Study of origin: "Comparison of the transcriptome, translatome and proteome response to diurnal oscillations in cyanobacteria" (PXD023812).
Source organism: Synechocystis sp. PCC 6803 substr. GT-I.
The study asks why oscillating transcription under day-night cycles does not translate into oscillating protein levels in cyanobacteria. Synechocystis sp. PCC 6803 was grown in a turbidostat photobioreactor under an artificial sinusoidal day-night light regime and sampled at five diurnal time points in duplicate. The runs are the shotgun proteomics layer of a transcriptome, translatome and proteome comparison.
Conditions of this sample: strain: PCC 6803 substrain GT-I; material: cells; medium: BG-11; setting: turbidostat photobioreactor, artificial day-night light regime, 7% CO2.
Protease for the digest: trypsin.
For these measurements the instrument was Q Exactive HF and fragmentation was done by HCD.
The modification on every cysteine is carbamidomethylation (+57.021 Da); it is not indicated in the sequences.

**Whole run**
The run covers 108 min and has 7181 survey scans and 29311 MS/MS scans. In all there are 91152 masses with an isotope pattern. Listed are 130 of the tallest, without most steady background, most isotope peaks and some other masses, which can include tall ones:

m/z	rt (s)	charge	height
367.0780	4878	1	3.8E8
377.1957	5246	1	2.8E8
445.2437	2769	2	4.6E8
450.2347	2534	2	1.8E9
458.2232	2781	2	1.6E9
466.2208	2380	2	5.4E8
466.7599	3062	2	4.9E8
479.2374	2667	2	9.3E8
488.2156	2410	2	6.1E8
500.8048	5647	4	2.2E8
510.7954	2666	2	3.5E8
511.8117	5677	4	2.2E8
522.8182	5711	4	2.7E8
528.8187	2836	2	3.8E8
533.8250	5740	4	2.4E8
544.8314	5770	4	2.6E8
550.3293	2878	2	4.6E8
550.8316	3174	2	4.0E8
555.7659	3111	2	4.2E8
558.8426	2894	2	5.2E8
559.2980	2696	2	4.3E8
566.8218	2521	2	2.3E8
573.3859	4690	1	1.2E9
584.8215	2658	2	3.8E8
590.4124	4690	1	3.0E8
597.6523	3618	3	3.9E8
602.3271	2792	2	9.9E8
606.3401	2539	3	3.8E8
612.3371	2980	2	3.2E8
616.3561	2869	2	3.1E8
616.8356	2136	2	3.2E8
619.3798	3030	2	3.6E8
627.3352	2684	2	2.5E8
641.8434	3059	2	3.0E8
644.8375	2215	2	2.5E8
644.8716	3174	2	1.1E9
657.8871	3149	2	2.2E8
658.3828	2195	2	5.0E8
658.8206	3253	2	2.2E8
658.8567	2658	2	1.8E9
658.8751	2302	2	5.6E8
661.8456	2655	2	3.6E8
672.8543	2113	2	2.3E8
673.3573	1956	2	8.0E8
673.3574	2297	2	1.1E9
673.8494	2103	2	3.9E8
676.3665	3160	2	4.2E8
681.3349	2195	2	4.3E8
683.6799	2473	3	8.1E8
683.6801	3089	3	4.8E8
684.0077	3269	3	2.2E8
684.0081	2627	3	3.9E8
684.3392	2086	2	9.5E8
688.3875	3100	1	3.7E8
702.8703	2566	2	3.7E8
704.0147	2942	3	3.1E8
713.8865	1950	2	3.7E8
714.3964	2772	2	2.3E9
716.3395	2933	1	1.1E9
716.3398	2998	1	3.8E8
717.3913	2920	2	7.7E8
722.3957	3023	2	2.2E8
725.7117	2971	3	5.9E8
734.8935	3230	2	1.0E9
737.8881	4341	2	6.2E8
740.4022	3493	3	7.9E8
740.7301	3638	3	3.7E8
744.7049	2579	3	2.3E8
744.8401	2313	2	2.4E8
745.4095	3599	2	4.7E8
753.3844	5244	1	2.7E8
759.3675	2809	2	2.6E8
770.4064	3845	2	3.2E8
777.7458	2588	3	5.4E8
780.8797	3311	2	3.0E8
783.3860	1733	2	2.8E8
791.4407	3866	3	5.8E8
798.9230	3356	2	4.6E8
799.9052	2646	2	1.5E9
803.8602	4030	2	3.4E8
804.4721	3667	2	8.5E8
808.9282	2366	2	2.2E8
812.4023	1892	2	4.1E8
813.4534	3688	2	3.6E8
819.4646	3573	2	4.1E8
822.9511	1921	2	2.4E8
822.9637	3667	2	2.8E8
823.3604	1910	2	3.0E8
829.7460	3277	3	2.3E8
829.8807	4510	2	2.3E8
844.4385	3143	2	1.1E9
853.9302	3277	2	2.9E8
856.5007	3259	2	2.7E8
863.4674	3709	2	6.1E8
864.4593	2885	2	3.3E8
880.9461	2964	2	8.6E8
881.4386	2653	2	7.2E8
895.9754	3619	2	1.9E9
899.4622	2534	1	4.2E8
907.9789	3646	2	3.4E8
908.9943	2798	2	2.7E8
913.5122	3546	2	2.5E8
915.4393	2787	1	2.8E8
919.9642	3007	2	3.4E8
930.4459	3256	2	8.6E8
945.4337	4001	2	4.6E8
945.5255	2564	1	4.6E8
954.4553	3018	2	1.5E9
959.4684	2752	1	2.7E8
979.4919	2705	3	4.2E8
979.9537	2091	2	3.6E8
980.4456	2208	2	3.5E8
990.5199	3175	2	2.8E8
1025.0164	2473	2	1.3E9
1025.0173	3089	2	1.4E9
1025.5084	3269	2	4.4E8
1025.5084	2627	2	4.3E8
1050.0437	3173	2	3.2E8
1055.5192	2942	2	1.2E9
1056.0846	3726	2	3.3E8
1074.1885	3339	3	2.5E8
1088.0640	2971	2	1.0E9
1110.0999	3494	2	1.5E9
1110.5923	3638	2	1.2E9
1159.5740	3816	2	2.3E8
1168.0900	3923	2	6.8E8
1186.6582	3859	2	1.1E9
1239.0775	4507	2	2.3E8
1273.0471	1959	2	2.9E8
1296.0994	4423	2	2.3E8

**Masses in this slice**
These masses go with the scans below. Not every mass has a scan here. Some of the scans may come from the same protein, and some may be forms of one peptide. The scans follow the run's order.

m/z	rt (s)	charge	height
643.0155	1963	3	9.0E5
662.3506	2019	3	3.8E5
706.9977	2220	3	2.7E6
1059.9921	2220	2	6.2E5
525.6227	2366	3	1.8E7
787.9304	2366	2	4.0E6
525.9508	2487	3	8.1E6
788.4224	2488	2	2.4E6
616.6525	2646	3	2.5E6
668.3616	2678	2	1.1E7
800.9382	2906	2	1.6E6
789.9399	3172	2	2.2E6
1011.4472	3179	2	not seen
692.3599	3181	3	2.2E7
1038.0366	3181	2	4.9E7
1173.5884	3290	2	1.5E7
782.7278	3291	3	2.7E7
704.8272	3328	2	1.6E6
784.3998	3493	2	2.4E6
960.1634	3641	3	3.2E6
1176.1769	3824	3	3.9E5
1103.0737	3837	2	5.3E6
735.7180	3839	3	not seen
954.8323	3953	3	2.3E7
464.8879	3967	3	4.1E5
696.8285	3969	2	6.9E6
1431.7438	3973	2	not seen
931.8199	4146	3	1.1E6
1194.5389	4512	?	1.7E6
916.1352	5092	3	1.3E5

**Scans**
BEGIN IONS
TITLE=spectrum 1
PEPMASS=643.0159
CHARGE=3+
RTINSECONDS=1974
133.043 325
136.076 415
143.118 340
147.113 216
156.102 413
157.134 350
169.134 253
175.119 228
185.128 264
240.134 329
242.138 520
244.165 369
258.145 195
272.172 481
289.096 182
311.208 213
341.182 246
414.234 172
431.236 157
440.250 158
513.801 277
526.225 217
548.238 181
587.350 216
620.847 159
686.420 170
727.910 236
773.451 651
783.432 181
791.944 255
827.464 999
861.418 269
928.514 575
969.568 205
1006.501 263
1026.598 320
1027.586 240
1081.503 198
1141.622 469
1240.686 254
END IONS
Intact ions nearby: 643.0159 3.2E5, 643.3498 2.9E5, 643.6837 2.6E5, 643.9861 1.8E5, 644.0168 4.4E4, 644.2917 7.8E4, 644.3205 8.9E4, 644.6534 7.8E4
Putative IDs: {"LACQTLVN[Deamidated]GPVSVNTKPK": 0.99}
Protein: Hydrogenase component (ssl3044, P74283)
Peak labels:
y1	147.113
y2	244.165
y5	587.350
y6	686.420
y7	773.451
y9	969.568
y10	1026.598
y10(2+)	513.801
y11	1141.622
y12	1240.686
y12(2+)	620.847
y14(2+)	727.910
y15(2+)	791.944
b2	185.128
y15-17(2+)	783.432
a2	157.134
internal-GPVS	341.182
imm C(cam)	133.043

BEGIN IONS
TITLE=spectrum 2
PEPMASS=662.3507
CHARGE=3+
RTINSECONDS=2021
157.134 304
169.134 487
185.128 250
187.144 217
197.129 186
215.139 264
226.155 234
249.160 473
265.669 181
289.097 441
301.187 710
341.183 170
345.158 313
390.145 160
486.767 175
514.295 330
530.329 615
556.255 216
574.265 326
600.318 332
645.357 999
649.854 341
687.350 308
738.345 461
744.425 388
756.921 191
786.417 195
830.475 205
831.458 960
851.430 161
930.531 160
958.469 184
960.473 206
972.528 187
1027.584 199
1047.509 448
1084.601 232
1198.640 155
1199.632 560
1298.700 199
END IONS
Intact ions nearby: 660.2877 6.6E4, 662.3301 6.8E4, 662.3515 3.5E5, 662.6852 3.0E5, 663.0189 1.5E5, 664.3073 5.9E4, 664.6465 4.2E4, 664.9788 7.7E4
Relative to scan 1, this peptide measures about 58.00 Da heavier. Shared peaks include scan 1's b2. Shifted by that mass: scan 1's y5 to 645.357 (y6 here), y6 to 744.425 (y7 here), y7 to 831.458 (y8 here), y9 to 1027.584 (y10 here), y10 to 1084.601 (y11 here).
Putative IDs: {"LACQTLVN[Deamidated]GPVSVN[Deamidated]TKPKG": 0.99}
Protein: Hydrogenase component (ssl3044, P74283)
Peak labels:
y3	301.187
y5	530.329
y5(2+)	265.669
y6	645.357
y7	744.425
y8	831.458
y9	930.531
y10	1027.584
y10(2+)	514.295
y11	1084.601
y12	1199.632
y12(2+)	600.318
y13	1298.700
y13(2+)	649.854
y15(2+)	756.921
b2	185.128
b3	345.158
b5	574.265
b6	687.350
b7	786.417
b9	958.469
b5-18	556.255
a2	157.134
internal-PV-28	169.134
internal-TL-28	187.144
internal-PV	197.129
internal-TL	215.139
internal-KP	226.155
internal-CQ	289.097
internal-GPVS	341.183
internal-CQT	390.145

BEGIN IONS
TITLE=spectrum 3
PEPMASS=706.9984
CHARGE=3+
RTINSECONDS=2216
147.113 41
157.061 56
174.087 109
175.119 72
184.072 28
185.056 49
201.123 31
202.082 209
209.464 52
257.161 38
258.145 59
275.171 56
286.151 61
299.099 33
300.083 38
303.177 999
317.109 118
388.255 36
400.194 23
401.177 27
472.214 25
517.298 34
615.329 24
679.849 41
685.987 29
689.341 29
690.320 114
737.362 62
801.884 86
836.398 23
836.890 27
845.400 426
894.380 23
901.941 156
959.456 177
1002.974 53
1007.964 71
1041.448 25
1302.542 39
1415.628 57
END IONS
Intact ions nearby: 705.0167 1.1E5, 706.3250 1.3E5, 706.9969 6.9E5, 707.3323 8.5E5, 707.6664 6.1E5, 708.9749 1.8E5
Putative IDs: {"NSDISEDEARDLQEEIQK": 0.99}
Protein: Ribosome-recycling factor (frr, P74456)
Peak labels:
y1	147.113
y2	275.171
y3	388.255
y4	517.298
y10(2+)	615.329
y11(2+)	679.849
y12(2+)	737.362
y13(2+)	801.884
y14(2+)	845.400
y15(2+)	901.941
y16(2+)	959.456
y17(2+)	1002.974
b2	202.082
b3	317.109
y2-18	257.161
y2-17	258.145
y14-18(2+)	836.398
y14-17(2+)	836.890
b2-18	184.072
b2-17	185.056
b3-18	299.099
b3-17	300.083
a2	174.087
internal-IS	201.123
internal-DEAR	472.214

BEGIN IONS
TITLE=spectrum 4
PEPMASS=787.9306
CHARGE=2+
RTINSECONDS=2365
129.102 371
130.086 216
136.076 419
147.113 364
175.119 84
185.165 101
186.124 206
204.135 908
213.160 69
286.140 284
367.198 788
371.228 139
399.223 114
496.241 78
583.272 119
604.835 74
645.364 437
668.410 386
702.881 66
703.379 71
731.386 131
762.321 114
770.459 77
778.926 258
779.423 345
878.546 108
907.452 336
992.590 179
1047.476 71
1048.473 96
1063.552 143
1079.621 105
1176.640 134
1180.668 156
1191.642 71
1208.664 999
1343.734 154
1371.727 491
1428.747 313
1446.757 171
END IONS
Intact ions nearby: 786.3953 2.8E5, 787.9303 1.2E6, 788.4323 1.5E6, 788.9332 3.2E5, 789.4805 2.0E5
Putative IDs: {"LGDILRPLNSEYGK": 0.99}
Protein: Photosystem II reaction center protein H (psbH, P14835)
Peak labels:
y1	147.113
y2	204.135
y3	367.198
y4	496.241
y5	583.272
y8	907.452
y9	1063.552
y10	1176.640
y11(2+)	645.364
y12(2+)	702.881
y13(2+)	731.386
b3	286.140
b4	399.223
b6	668.410
b8	878.546
b9	992.590
b10	1079.621
b11	1208.664
b11(2+)	604.835
b12	1371.727
b13	1428.747
y1-18	129.102
y1-17	130.086
y2-18	186.124
b11-17	1191.642
a4	371.228
a11	1180.668
a12	1343.734
p-18(2+)	778.926
p-17(2+)	779.423
imm Y	136.076
y12(2+)+i	703.379

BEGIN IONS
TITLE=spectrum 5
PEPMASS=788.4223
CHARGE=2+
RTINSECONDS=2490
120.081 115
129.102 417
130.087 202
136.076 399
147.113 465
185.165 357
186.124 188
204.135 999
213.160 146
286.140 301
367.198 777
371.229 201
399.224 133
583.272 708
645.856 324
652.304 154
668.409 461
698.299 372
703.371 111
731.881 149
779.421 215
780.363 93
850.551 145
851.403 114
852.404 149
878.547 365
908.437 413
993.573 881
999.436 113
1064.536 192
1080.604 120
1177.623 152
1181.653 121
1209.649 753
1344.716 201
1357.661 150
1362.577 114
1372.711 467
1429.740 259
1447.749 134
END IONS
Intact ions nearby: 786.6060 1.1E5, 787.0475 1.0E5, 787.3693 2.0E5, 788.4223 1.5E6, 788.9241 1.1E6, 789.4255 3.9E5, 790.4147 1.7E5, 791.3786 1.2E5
Relative to scan 4, the neutral mass is about 0.98 Da heavier. Recurring here: that scan's b3, b4, b6, b8, y1, y2, y3 and y5. Moved by the same mass: that scan's b9 to 993.573, b10 to 1080.604, b11 to 1209.649, b12 to 1372.711, b13 to 1429.740.
Putative IDs: {"LGDILRPLN[Deamidated]SEYGK": 0.99}
Protein: Photosystem II reaction center protein H (psbH, P14835)
Peak labels:
y1	147.113
y2	204.135
y3	367.198
y5	583.272
y6	698.299
y8	908.437
y9	1064.536
y10	1177.623
y11(2+)	645.856
y12(2+)	703.371
y13(2+)	731.881
b3	286.140
b4	399.224
b6	668.409
b8	878.547
b9	993.573
b10	1080.604
b11	1209.649
b12	1372.711
b13	1429.740
y1-18	129.102
y1-17	130.087
y2-18	186.124
a4	371.229
a8	850.551
a11	1181.653
a12	1344.716
p-18(2+)	779.421
imm Y	136.076

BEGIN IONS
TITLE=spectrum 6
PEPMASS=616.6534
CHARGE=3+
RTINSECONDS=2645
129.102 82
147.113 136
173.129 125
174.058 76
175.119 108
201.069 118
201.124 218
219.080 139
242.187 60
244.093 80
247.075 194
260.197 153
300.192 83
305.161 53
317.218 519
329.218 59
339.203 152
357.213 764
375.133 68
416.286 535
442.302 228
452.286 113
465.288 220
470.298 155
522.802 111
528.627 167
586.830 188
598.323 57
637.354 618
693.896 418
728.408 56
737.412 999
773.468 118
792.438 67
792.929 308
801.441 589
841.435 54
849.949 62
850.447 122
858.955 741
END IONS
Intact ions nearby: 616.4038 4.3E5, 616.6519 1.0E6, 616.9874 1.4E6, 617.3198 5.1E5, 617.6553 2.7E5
Putative IDs: {"MDQSLTQDRPLAAVFR": 0.99}
Protein: Global nitrogen regulator (ntcA, P33779)
Peak labels:
y1	175.119
y7	773.468
y8(2+)	465.288
y9(2+)	522.802
y10(2+)	586.830
y11(2+)	637.354
y12(2+)	693.896
y13(2+)	737.412
y14(2+)	801.441
y15(2+)	858.955
b2	247.075
b3	375.133
y2-17	305.161
y13-18(2+)	728.408
y14-18(2+)	792.438
y14-17(2+)	792.929
y15-18(2+)	849.949
y15-17(2+)	850.447
a2	219.080
internal-SL-28	173.129
internal-SL	201.124
internal-DQ	244.093
internal-PLAAV	452.286

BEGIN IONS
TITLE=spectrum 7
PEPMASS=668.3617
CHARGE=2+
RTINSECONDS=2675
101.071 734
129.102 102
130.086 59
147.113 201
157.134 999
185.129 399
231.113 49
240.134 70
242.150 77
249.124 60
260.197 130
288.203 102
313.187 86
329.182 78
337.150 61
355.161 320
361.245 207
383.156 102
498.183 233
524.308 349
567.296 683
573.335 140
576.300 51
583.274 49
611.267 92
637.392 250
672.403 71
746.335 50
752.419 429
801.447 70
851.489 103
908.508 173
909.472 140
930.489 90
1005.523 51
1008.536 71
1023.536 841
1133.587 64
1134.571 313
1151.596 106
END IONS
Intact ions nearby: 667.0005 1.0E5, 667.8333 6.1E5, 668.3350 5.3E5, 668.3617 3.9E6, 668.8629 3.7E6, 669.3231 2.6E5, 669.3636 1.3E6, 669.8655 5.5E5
Putative IDs: {"ALQN[Deamidated]GVDIYTLK": 0.99}
Protein: Hydrogenase component (ssl3044, P74283)
Peak labels:
y1	147.113
y2	260.197
y3	361.245
y4	524.308
y5	637.392
y6	752.419
y7	851.489
y8	908.508
y9	1023.536
y10	1151.596
y10(2+)	576.300
b2	185.129
b3	313.187
y1-18	129.102
y1-17	130.086
y9-18	1005.523
y10-18	1133.587
y10-17	1134.571
y10-18(2+)	567.296
a2	157.134
internal-LQ	242.150
imm Q	101.071

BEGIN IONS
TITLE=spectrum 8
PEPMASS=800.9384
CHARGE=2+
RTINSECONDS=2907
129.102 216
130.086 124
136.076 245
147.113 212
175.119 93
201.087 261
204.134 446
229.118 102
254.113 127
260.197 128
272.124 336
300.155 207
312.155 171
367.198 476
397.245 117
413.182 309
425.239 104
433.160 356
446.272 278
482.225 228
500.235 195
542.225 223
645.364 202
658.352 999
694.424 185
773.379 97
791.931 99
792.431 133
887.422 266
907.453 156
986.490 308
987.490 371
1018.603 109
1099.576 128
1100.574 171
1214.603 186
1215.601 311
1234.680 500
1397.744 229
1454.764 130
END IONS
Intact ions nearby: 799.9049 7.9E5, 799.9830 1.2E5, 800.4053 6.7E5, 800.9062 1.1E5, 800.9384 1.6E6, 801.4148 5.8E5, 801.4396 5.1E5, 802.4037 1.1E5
Compared with scan 4, the neutral mass is about 26.02 Da heavier. The peaks in common include scan 4's y1, y2, y3, y8 and y11(2+). Moved by the same mass: that scan's b3 to 312.155, b4 to 425.239, b6 to 694.424, b9 to 1018.603, b11 to 1234.680.
Putative IDs: {"[Delta:H(2)C(2)]-LGDILRPLNSEYGK": 0.80}
Protein: Photosystem II reaction center protein H (psbH, P14835), if the peptide is right
Peak labels:
y1	147.113
y2	204.134
y3	367.198
y8	907.453
y11(2+)	645.364
b3	312.155
b4	425.239
b6	694.424
b9	1018.603
b11	1234.680
b12	1397.744
b13	1454.764
y1-18	129.102
y1-17	130.086
a4	397.245
p-18(2+)	791.931
p-17(2+)	792.431
imm Y	136.076

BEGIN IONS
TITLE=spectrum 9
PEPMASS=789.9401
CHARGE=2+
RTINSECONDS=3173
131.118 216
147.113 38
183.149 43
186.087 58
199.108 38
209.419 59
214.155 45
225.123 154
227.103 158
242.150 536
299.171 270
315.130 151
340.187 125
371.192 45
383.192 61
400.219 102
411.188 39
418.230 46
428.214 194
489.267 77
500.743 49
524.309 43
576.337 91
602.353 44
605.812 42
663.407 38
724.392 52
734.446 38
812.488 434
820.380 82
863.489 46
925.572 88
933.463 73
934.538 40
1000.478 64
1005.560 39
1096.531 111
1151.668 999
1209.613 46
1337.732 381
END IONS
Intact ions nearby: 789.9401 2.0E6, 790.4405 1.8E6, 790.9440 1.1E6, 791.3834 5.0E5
Putative IDs: {"IQGEPELPLLAEAAK": 0.99}
Protein: Uncharacterized ribonuclease sll1290 (sll1290, P73177)
Peak labels:
y1	147.113
y4	418.230
y5	489.267
y6	602.353
y8	812.488
y9	925.572
y11	1151.668
y11(2+)	576.337
y13	1337.732
b2	242.150
b3	299.171
b4	428.214
y4-18	400.219
y14-18(2+)	724.392
b2-17	225.123
b4-17	411.188
a2	214.155
internal-QG	186.087
internal-EP-28	199.108
internal-EP	227.103
internal-QGE	315.130
internal-PEL	340.187
internal-PLLAE	524.309
internal-PELPLL	663.407

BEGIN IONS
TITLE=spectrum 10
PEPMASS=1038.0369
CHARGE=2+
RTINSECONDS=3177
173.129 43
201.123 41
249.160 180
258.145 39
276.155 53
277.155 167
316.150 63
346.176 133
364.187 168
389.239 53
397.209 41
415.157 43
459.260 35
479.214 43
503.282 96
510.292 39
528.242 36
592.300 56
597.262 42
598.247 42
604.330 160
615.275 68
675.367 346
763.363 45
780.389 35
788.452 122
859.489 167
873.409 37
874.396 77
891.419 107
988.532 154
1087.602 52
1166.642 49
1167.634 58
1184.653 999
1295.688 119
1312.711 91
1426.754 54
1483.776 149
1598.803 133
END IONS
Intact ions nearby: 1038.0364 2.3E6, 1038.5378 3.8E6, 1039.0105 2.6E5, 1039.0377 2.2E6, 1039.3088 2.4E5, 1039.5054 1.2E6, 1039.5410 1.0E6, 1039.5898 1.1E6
Putative IDs: {"LYSLDGNQPVEAIATNLEK": 0.99}
Protein: Adenylate kinase 1 (adk1, P73302)
Peak labels:
y2	276.155
y3	389.239
y4	503.282
y5	604.330
y6	675.367
y7	788.452
y8	859.489
y9	988.532
y10	1087.602
y11	1184.653
y12	1312.711
y13	1426.754
y14	1483.776
y15	1598.803
b2	277.155
b3	364.187
b5	592.300
b7	763.363
b8	891.419
y2-18	258.145
y11-18	1166.642
y11-17	1167.634
y12-17	1295.688
b3-18	346.176
b4-18	459.260
b8-18	873.409
b8-17	874.396
a2	249.160
internal-SL-28	173.129
internal-SL	201.123
internal-SLD	316.150
internal-PVEA	397.209
internal-DGNQ	415.157
internal-YSLD	479.214
internal-PVEAI	510.292

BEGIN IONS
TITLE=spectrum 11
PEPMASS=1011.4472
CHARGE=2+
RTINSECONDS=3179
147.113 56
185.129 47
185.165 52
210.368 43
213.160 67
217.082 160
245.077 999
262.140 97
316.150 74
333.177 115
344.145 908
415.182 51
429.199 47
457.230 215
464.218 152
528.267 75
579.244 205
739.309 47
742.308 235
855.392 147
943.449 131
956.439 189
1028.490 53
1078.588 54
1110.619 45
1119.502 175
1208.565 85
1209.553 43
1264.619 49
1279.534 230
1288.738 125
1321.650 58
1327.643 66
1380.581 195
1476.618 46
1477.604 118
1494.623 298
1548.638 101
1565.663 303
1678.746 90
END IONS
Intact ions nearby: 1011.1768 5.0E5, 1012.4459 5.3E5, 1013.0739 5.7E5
Putative IDs: {"DEVLANTCYTLYDMADK": 0.99}
Protein: Glutamate decarboxylase (gad, P73043)
Peak labels:
y1	147.113
y2	262.140
y3	333.177
y4	464.218
y5	579.244
y6	742.308
y7	855.392
y8	956.439
y9	1119.502
y10	1279.534
y11	1380.581
y12	1494.623
y13	1565.663
y14	1678.746
b2	245.077
b3	344.145
b4	457.230
b5	528.267
y12-18	1476.618
y12-17	1477.604
y12-17(2+)	739.309
y13-17	1548.638
a2	217.082
a3	316.150
internal-LA	185.129
internal-VL-28	185.165
internal-VL	213.160

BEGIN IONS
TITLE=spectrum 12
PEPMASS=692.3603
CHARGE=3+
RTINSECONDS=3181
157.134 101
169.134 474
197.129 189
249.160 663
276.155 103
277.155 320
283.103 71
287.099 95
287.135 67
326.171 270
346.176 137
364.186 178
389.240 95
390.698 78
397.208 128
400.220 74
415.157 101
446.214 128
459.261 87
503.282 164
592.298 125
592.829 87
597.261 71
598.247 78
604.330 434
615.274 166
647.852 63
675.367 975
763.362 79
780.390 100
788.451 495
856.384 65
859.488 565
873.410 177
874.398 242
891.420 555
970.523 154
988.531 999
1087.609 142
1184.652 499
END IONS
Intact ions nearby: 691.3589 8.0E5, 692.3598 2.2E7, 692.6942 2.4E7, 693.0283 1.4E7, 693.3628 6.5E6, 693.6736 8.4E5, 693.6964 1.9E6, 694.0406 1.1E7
The same neutral mass as scan 10, in a different charge state and at about the same time. Shared peaks include scan 10's y4, y5, y6, y7, y8, y9, y10 and y11.
Putative IDs: {"LYSLDGNQPVEAIATNLEK": 0.99}
Protein: Adenylate kinase 1 (adk1, P73302)
Peak labels:
y2	276.155
y3	389.240
y4	503.282
y5	604.330
y6	675.367
y7	788.451
y8	859.488
y9	988.531
y10	1087.609
y11	1184.652
y11(2+)	592.829
b2	277.155
b3	364.186
b5	592.298
b7	763.362
b8	891.420
y9-18	970.523
y12-18(2+)	647.852
b3-18	346.176
b4-18	459.261
b8-18	873.410
b8-17	874.398
a2	249.160
internal-PV-28	169.134
internal-PV	197.129
internal-DGN	287.099
internal-ATN	287.135
internal-PVE	326.171
internal-PVEA	397.208
internal-IATN	400.220
internal-DGNQ	415.157

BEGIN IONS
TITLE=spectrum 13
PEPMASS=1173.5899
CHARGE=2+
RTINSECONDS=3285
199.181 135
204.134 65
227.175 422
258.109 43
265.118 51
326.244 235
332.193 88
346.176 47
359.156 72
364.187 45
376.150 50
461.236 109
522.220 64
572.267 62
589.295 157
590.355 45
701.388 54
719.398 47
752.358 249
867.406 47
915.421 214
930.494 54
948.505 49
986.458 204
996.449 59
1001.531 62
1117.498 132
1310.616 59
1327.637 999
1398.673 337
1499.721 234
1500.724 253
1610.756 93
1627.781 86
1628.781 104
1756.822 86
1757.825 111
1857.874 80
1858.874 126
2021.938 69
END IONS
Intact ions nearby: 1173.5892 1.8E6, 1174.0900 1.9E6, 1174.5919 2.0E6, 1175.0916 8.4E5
Putative IDs: {"LLVYTEQTAPLMAYYQEQGK": 0.99}
Protein: Adenylate kinase 1 (adk1, P73302)
Peak labels:
y2	204.134
y3	332.193
y4	461.236
y5	589.295
y6	752.358
y7	915.421
y8	986.458
y9	1117.498
y11	1327.637
y12	1398.673
y13	1499.721
y14	1627.781
y15	1756.822
y16	1857.874
b2	227.175
b3	326.244
b5	590.355
b6	719.398
b8	948.505
y5-17	572.267
y11-17	1310.616
y14-17	1610.756
b6-18	701.388
b8-18	930.494
b9-18	1001.531
a2	199.181
internal-EQ	258.109
internal-YT	265.118
internal-VYT-18	346.176
internal-TEQ	359.156
internal-VYT	364.187
internal-YTEQ	522.220
y13+i	1500.724
y14+i	1628.781
y15+i	1757.825
y16+i	1858.874

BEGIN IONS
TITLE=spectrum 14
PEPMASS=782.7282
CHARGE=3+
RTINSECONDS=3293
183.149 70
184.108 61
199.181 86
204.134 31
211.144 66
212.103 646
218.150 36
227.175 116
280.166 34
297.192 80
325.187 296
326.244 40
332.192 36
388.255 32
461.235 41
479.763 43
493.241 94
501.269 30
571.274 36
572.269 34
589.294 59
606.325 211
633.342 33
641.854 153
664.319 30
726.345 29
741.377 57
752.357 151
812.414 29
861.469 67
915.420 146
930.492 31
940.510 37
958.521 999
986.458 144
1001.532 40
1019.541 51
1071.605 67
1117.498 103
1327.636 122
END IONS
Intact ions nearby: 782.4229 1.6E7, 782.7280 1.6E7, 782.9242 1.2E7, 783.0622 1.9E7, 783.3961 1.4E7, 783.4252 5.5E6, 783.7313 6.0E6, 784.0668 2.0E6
The same neutral mass as scan 13, in a different charge state and at about the same time. Recurring here: scan 13's y3, y4, y5, y6, y7, y8, y9 and y11.
Putative IDs: {"LLVYTEQTAPLMAYYQEQGK": 0.99}
Protein: Adenylate kinase 1 (adk1, P73302)
Peak labels:
y2	204.134
y3	332.192
y4	461.235
y5	589.294
y6	752.357
y7	915.420
y8	986.458
y9	1117.498
y11	1327.636
y11(2+)	664.319
b2	227.175
b3	326.244
b9	1019.541
y5-17	572.269
b8-18	930.492
b9-18	1001.532
a2	199.181

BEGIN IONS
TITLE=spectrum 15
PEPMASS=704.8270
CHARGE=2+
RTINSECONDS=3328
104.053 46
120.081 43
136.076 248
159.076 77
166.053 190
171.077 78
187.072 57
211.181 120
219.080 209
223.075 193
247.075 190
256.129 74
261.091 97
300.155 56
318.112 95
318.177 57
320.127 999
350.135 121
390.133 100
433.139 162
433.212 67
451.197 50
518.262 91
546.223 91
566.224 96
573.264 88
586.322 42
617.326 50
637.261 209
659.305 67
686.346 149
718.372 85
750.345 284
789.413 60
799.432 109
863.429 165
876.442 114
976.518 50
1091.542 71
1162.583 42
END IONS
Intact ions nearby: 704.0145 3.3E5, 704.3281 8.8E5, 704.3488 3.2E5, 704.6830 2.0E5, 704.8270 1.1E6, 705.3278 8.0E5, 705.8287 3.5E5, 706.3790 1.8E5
Putative IDs: {"DMADLLLADM[Oxidation]ER": 0.99}
Protein: Glutamate decarboxylase (gad, P73043)
Peak labels:
y3	451.197
y4	566.224
y5	637.261
y6	750.345
y7	863.429
y8	976.518
y9	1091.542
y10	1162.583
b2	247.075
b3	318.112
b4	433.139
b5	546.223
b6	659.305
y5-64	573.264
y6-64	686.346
y7-64	799.432
a2	219.080
internal-ADL	300.155
imm M	104.053

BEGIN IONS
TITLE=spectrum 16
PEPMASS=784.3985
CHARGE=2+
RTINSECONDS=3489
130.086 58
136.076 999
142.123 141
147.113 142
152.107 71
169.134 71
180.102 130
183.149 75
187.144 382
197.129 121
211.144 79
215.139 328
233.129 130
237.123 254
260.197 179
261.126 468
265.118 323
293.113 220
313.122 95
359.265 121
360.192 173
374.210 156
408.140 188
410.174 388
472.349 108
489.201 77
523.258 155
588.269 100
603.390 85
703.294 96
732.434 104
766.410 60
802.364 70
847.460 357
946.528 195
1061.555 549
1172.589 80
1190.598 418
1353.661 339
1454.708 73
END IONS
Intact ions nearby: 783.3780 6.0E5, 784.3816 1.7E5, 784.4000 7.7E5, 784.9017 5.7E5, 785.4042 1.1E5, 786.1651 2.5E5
Putative IDs: {"LTYEDVDEMLVLK": 0.99}
Protein: Uncharacterized ribonuclease sll1290 (sll1290, P73177)
Peak labels:
y1	147.113
y2	260.197
y3	359.265
y4	472.349
y5	603.390
y6	732.434
y7	847.460
y8	946.528
y9	1061.555
y10	1190.598
y11	1353.661
y12	1454.708
b2	215.139
y1-17	130.086
y10-18	1172.589
b2-18	197.129
b3-18	360.192
a2	187.144
internal-TY-28	237.123
internal-TY	265.118
internal-YE	293.113
internal-YED	408.140
internal-DEML	489.201
imm Y	136.076

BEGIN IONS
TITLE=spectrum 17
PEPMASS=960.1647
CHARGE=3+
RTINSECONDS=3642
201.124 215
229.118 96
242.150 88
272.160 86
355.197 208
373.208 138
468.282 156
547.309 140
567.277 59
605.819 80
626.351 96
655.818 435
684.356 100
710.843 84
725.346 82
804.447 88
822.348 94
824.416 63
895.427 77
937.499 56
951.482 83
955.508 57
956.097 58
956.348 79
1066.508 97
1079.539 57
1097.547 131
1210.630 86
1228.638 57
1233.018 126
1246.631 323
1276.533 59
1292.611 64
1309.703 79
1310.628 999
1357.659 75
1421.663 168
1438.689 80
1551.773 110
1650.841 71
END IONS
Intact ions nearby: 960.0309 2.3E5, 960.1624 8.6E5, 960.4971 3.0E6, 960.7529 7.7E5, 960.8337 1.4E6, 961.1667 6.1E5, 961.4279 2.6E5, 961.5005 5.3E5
Putative IDs: {"SLATIGTPDASTIVIQPFDM[Oxidation]GSIGTIEK": 0.90}
Protein: Ribosome-recycling factor (frr, P74456)
Peak labels:
y5	547.309
y8	804.447
y9	951.482
y10	1066.508
y12	1310.628
y12(2+)	655.818
y13	1438.689
y14	1551.773
y15	1650.841
b2	201.124
b3	272.160
b4	373.208
b13	1228.638
y12-64	1246.631
y12-18	1292.611
y13-17	1421.663
y13-18(2+)	710.843
b4-18	355.197
b5-18	468.282
b7-18	626.351
b12-18	1097.547
b13-18	1210.630
b14-18	1309.703
internal-IQ	242.150

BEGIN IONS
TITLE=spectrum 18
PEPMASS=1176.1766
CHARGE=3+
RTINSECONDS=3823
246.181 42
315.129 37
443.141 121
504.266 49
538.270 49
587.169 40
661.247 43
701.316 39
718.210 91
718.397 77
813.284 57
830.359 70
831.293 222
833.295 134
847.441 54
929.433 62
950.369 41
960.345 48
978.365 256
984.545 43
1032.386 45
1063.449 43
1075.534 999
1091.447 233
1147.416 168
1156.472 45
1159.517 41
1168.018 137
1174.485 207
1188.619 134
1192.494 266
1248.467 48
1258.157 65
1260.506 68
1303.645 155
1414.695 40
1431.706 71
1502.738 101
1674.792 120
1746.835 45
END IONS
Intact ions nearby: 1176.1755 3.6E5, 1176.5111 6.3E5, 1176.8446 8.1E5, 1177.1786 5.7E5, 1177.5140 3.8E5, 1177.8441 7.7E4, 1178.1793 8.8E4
Putative IDs: {"ECHCMLFLTPDN[Deamidated]DFAGDAQDIPMETLEEVK": 0.90}
Protein: Ferredoxin-thioredoxin reductase, catalytic chain (ftrC, Q55389)
Peak labels:
y2	246.181
y4	504.266
y6	718.397
y7	847.441
y9	1075.534
y9(2+)	538.270
y10	1188.619
y11	1303.645
y12	1431.706
y13	1502.738
y15	1674.792
y21(2+)	1168.018
b4	587.169
b5	718.210
b6	831.293
b7	978.365
b8	1091.447
b9	1192.494
b6-18	813.284
b7-18	960.345
b9-18	1174.485
a7	950.369
a8	1063.449
internal-DAQ	315.129
internal-PDN[Deamidated]D	443.141
internal-PDN[Deamidated]DFA	661.247
internal-PMETLE	701.316

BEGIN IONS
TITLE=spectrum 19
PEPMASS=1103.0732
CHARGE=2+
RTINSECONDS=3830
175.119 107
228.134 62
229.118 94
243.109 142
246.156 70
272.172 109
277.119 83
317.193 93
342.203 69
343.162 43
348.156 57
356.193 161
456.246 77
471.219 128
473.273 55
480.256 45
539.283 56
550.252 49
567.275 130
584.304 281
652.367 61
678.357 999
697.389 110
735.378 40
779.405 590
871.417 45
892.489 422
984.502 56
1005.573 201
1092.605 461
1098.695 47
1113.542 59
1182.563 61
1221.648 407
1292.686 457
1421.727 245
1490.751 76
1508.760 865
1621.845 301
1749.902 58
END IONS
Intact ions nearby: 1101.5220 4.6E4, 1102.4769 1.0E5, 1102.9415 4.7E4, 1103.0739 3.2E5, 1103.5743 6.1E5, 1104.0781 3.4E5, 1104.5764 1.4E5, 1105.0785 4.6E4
Putative IDs: {"IDLNQLSEAESLLTPTYAAR": 0.99}
Protein: Glutamate decarboxylase (gad, P73043)
Peak labels:
y1	175.119
y2	246.156
y3	317.193
y4	480.256
y6	678.357
y7	779.405
y8	892.489
y9	1005.573
y10	1092.605
y11	1221.648
y12	1292.686
y13	1421.727
y14	1508.760
y15	1621.845
y16	1749.902
b2	229.118
b3	342.203
b4	456.246
b5	584.304
b6	697.389
b9	984.502
b10	1113.542
y14-18	1490.751
b5-17	567.275
b11-18	1182.563
internal-LN	228.134
internal-NQ	243.109
internal-DLN	343.162
internal-LNQ	356.193
internal-DLNQ	471.219

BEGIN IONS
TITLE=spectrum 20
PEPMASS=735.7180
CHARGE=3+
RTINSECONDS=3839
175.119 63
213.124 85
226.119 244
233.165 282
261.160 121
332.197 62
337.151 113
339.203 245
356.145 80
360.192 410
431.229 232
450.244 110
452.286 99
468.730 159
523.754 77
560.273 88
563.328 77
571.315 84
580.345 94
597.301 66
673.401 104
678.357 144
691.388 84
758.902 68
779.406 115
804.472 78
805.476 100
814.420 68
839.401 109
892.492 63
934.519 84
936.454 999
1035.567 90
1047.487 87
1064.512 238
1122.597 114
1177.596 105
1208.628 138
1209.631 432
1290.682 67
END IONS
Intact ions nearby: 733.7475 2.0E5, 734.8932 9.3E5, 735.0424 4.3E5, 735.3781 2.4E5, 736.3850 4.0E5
The same neutral mass as scan 19, in a different charge state and at about the same time. Recurring here: that scan's y1, y6, y7 and y8.
Putative IDs: {"IDLNQLSEAESLLTPTYAAR": 0.60}
Protein: Glutamate decarboxylase (gad, P73043), if the peptide is right
Peak labels:
y1	175.119
y6	678.357
y7	779.406
y8	892.492
Probably mixed in: FLSSTELQIAFGR (2+, m/z 734.89): b2 261.160, y4 450.244, y5 563.328, y6 691.388, y7 804.472, y11 1208.628

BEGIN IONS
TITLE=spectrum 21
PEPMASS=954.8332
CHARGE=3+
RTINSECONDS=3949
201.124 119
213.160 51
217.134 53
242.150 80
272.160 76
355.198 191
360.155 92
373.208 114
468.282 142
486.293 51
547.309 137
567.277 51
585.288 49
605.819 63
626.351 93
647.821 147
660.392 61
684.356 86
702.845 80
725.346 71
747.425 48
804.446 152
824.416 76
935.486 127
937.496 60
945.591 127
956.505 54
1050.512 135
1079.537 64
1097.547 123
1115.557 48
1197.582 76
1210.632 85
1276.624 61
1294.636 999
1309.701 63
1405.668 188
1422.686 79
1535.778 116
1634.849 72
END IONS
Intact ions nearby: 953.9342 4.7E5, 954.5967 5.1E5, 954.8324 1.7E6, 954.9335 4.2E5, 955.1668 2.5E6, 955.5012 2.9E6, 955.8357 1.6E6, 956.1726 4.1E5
Against scan 17, this peptide measures about 15.99 Da lighter. Recurring here: scan 17's b2, b3, b4, y5 and y8. Shifted by that mass, divided by the ion's charge: scan 17's y9 to 935.486, y10 to 1050.512, y12 to 1294.636, y12(2+) to 647.821, y13 to 1422.686.
Putative IDs: {"SLATIGTPDASTIVIQPFDMGSIGTIEK": 0.99}
Protein: Ribosome-recycling factor (frr, P74456)
Peak labels:
y5	547.309
y6	660.392
y7	747.425
y8	804.446
y9	935.486
y10	1050.512
y11	1197.582
y12	1294.636
y12(2+)	647.821
y13	1422.686
y14	1535.778
y15	1634.849
b2	201.124
b3	272.160
b4	373.208
b5	486.293
b12	1115.557
y12-18	1276.624
y13-17	1405.668
y13-18(2+)	702.845
b4-18	355.198
b5-18	468.282
b7-18	626.351
b12-18	1097.547
b13-18	1210.632
b14-18	1309.701
internal-IV	213.160
internal-IQ	242.150
internal-PFD	360.155
internal-PDASTI	585.288

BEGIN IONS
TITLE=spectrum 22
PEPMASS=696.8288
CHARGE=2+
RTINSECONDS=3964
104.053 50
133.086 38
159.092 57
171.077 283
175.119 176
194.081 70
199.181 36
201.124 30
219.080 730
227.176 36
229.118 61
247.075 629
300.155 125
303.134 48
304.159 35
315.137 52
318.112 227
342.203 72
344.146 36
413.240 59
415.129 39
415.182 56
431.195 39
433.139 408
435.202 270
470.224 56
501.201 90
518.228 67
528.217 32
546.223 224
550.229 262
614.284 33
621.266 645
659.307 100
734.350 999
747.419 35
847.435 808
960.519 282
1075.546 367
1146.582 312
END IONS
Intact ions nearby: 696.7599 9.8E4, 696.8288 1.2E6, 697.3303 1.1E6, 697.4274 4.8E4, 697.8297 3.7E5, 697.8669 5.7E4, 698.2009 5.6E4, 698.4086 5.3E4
Against scan 15, this peptide measures about 16.00 Da lighter. Shared peaks include that scan's b2, b3, b4, b5 and b6. Moved by the same mass: that scan's y3 to 435.202, y4 to 550.229, y5 to 621.266, y6 to 734.350, y7 to 847.435.
Putative IDs: {"DMADLLLADMER": 0.99}
Protein: Glutamate decarboxylase (gad, P73043)
Peak labels:
y1	175.119
y2	304.159
y3	435.202
y4	550.229
y5	621.266
y6	734.350
y7	847.435
y8	960.519
y9	1075.546
y10	1146.582
b2	247.075
b3	318.112
b4	433.139
b5	546.223
b6	659.307
b4-18	415.129
b5-18	528.217
a2	219.080
a5	518.228
internal-LL-28	199.181
internal-DL-28	201.124
internal-LL	227.176
internal-DL	229.118
internal-ADL	300.155
internal-DLL	342.203
internal-ADLL	413.240
internal-MADL	431.195
imm M	104.053

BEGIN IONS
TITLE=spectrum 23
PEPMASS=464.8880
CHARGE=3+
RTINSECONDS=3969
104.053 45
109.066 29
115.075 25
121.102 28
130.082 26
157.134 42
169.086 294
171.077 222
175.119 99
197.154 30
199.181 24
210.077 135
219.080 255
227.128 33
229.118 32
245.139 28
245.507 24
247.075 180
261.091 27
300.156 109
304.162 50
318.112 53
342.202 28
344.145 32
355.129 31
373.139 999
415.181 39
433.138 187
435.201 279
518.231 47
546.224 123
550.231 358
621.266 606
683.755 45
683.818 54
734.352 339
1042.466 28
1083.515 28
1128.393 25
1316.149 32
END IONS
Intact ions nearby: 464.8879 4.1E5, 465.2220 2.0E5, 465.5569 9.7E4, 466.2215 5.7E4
The same neutral mass as scan 22, at another charge and at about the same time. Recurring here: that scan's b4, b5, y1, y2, y3, y4, y5 and y6.
Putative IDs: {"DMADLLLADMER": 0.99}
Protein: Glutamate decarboxylase (gad, P73043)
Peak labels:
y1	175.119
y2	304.162
y3	435.201
y4	550.231
y5	621.266
y6	734.352
b2	247.075
b3	318.112
b4	433.138
b5	546.224
a2	219.080
a5	518.231
internal-DL	229.118
internal-ME	261.091
internal-ADL	300.156
internal-DLL	342.202
imm M	104.053

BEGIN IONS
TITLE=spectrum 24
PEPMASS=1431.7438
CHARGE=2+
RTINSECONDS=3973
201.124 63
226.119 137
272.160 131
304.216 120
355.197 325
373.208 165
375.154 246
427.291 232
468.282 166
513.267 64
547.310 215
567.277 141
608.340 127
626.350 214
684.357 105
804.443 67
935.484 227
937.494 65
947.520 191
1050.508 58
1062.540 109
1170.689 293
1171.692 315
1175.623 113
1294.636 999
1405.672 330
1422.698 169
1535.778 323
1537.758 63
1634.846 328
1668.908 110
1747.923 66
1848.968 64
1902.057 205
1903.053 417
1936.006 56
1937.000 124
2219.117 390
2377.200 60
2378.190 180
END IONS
Same neutral mass as scan 21, in a different charge state and at about the same time. Shared peaks include scan 21's y5, y8, y9, y10, y12, y13, y14 and y15.
Putative IDs: {"SLATIGTPDASTIVIQPFDMGSIGTIEK": 0.99}
Protein: Ribosome-recycling factor (frr, P74456)
Peak labels:
y5	547.310
y8	804.443
y9	935.484
y10	1050.508
y12	1294.636
y13	1422.698
y14	1535.778
y15	1634.846
y16	1747.923
y17	1848.968
y18	1936.006
y21	2219.117
y23	2377.200
b2	201.124
b3	272.160
b4	373.208
y13-17	1405.672
b4-18	355.197
b5-18	468.282
b7-18	626.350
internal-QP	226.119
internal-TIVI	427.291
y18+i	1937.000

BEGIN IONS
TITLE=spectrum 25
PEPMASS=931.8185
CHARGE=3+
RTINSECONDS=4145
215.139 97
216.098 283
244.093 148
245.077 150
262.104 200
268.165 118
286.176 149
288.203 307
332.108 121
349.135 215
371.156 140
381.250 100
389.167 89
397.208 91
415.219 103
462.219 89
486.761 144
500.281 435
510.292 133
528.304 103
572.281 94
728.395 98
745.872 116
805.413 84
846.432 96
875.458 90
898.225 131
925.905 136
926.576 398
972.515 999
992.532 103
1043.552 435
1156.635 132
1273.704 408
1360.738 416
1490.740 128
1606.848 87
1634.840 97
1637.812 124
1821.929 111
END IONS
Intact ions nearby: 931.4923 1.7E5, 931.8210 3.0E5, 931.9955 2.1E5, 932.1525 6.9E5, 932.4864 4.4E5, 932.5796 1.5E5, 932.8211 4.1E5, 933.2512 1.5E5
Putative IDs: {"TGWQVPLHIDAASGGFIAPFLDPDLR": 0.90}
Protein: Glutamate decarboxylase (gad, P73043)
Peak labels:
y2	288.203
y4	500.281
y6	728.395
y7	875.458
y8	972.515
y8(2+)	486.761
y9	1043.552
y10	1156.635
y12	1360.738
b5	572.281
b15	1490.740
b15(2+)	745.872
b16	1637.812
b18	1821.929
internal-ASG	216.098

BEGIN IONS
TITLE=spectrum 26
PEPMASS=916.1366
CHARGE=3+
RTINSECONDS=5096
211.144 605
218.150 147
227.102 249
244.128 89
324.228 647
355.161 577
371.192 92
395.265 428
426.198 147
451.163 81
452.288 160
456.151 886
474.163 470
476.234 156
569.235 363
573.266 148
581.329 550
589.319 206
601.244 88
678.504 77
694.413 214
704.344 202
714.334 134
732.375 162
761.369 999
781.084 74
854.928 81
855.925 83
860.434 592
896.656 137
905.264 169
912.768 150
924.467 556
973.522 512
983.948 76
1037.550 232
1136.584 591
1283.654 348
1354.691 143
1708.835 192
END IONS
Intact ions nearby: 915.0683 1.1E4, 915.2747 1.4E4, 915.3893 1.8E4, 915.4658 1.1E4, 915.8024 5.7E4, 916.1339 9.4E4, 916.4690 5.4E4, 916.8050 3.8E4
Putative IDs: not identified

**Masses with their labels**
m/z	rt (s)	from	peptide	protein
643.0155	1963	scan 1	LACQTLVN[Deamidated]GPVSVNTKPK	Hydrogenase component (P74283)
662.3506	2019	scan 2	LACQTLVN[Deamidated]GPVSVN[Deamidated]TKPKG	Hydrogenase component (P74283)
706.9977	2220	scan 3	NSDISEDEARDLQEEIQK	frr
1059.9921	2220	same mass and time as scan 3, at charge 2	NSDISEDEARDLQEEIQK	frr
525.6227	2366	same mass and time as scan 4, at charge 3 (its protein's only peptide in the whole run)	LGDILRPLNSEYGK	psbH (rests on one peptide)
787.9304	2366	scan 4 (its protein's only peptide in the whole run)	LGDILRPLNSEYGK	psbH (rests on one peptide)
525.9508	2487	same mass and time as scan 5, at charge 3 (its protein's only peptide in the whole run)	LGDILRPLN[Deamidated]SEYGK	psbH (rests on one peptide)
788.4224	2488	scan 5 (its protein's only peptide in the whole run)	LGDILRPLN[Deamidated]SEYGK	psbH (rests on one peptide)
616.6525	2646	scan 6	MDQSLTQDRPLAAVFR	ntcA
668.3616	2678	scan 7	ALQN[Deamidated]GVDIYTLK	Hydrogenase component (P74283)
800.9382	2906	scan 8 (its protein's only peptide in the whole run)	[Delta:H(2)C(2)]-LGDILRPLNSEYGK (uncertain)	psbH, if the peptide is right (rests on one peptide)
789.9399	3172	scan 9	IQGEPELPLLAEAAK	sll1290
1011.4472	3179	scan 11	DEVLANTCYTLYDMADK	gad
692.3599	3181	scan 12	LYSLDGNQPVEAIATNLEK	adk1
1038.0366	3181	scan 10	LYSLDGNQPVEAIATNLEK	adk1
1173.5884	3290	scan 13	LLVYTEQTAPLMAYYQEQGK	adk1
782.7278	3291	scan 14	LLVYTEQTAPLMAYYQEQGK	adk1
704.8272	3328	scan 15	DMADLLLADM[Oxidation]ER	gad
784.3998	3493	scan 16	LTYEDVDEMLVLK	sll1290
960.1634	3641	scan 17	SLATIGTPDASTIVIQPFDM[Oxidation]GSIGTIEK	frr
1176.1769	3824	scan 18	ECHCMLFLTPDN[Deamidated]DFAGDAQDIPMETLEEVK	ftrC
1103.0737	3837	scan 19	IDLNQLSEAESLLTPTYAAR	gad
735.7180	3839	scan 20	IDLNQLSEAESLLTPTYAAR (uncertain)	gad, if the peptide is right
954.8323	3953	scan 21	SLATIGTPDASTIVIQPFDMGSIGTIEK	frr
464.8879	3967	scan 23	DMADLLLADMER	gad
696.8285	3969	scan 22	DMADLLLADMER	gad
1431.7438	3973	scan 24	SLATIGTPDASTIVIQPFDMGSIGTIEK	frr
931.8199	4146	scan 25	TGWQVPLHIDAASGGFIAPFLDPDLR	gad
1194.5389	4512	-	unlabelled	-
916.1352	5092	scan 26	unlabelled	-

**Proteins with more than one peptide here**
- Scans 1, 2 and 7: 3 peptides of Hydrogenase component (ssl3044, P74283). These scans cover residues 24-35 and 81-99 of its 99 residues.
- Scans 3, 17, 21 and 24: 2 peptides of Ribosome-recycling factor (frr, P74456). These scans cover residues 50-77 and 142-159 of its 182 residues.
- Scans 9 and 16: 2 peptides of Uncharacterized ribonuclease sll1290 (sll1290, P73177). These scans cover residues 384-411 of its 666 residues.
- Scans 10, 12, 13 and 14: 2 peptides of Adenylate kinase 1 (adk1, P73302). These scans cover residues 145-183 of its 187 residues.
- Scans 11, 15, 19, 22, 23 and 25: 4 peptides of Glutamate decarboxylase (gad, P73043). These scans cover residues 6-25, 237-262, 384-400 and 434-445 of its 467 residues. Scan 20 may belong here too.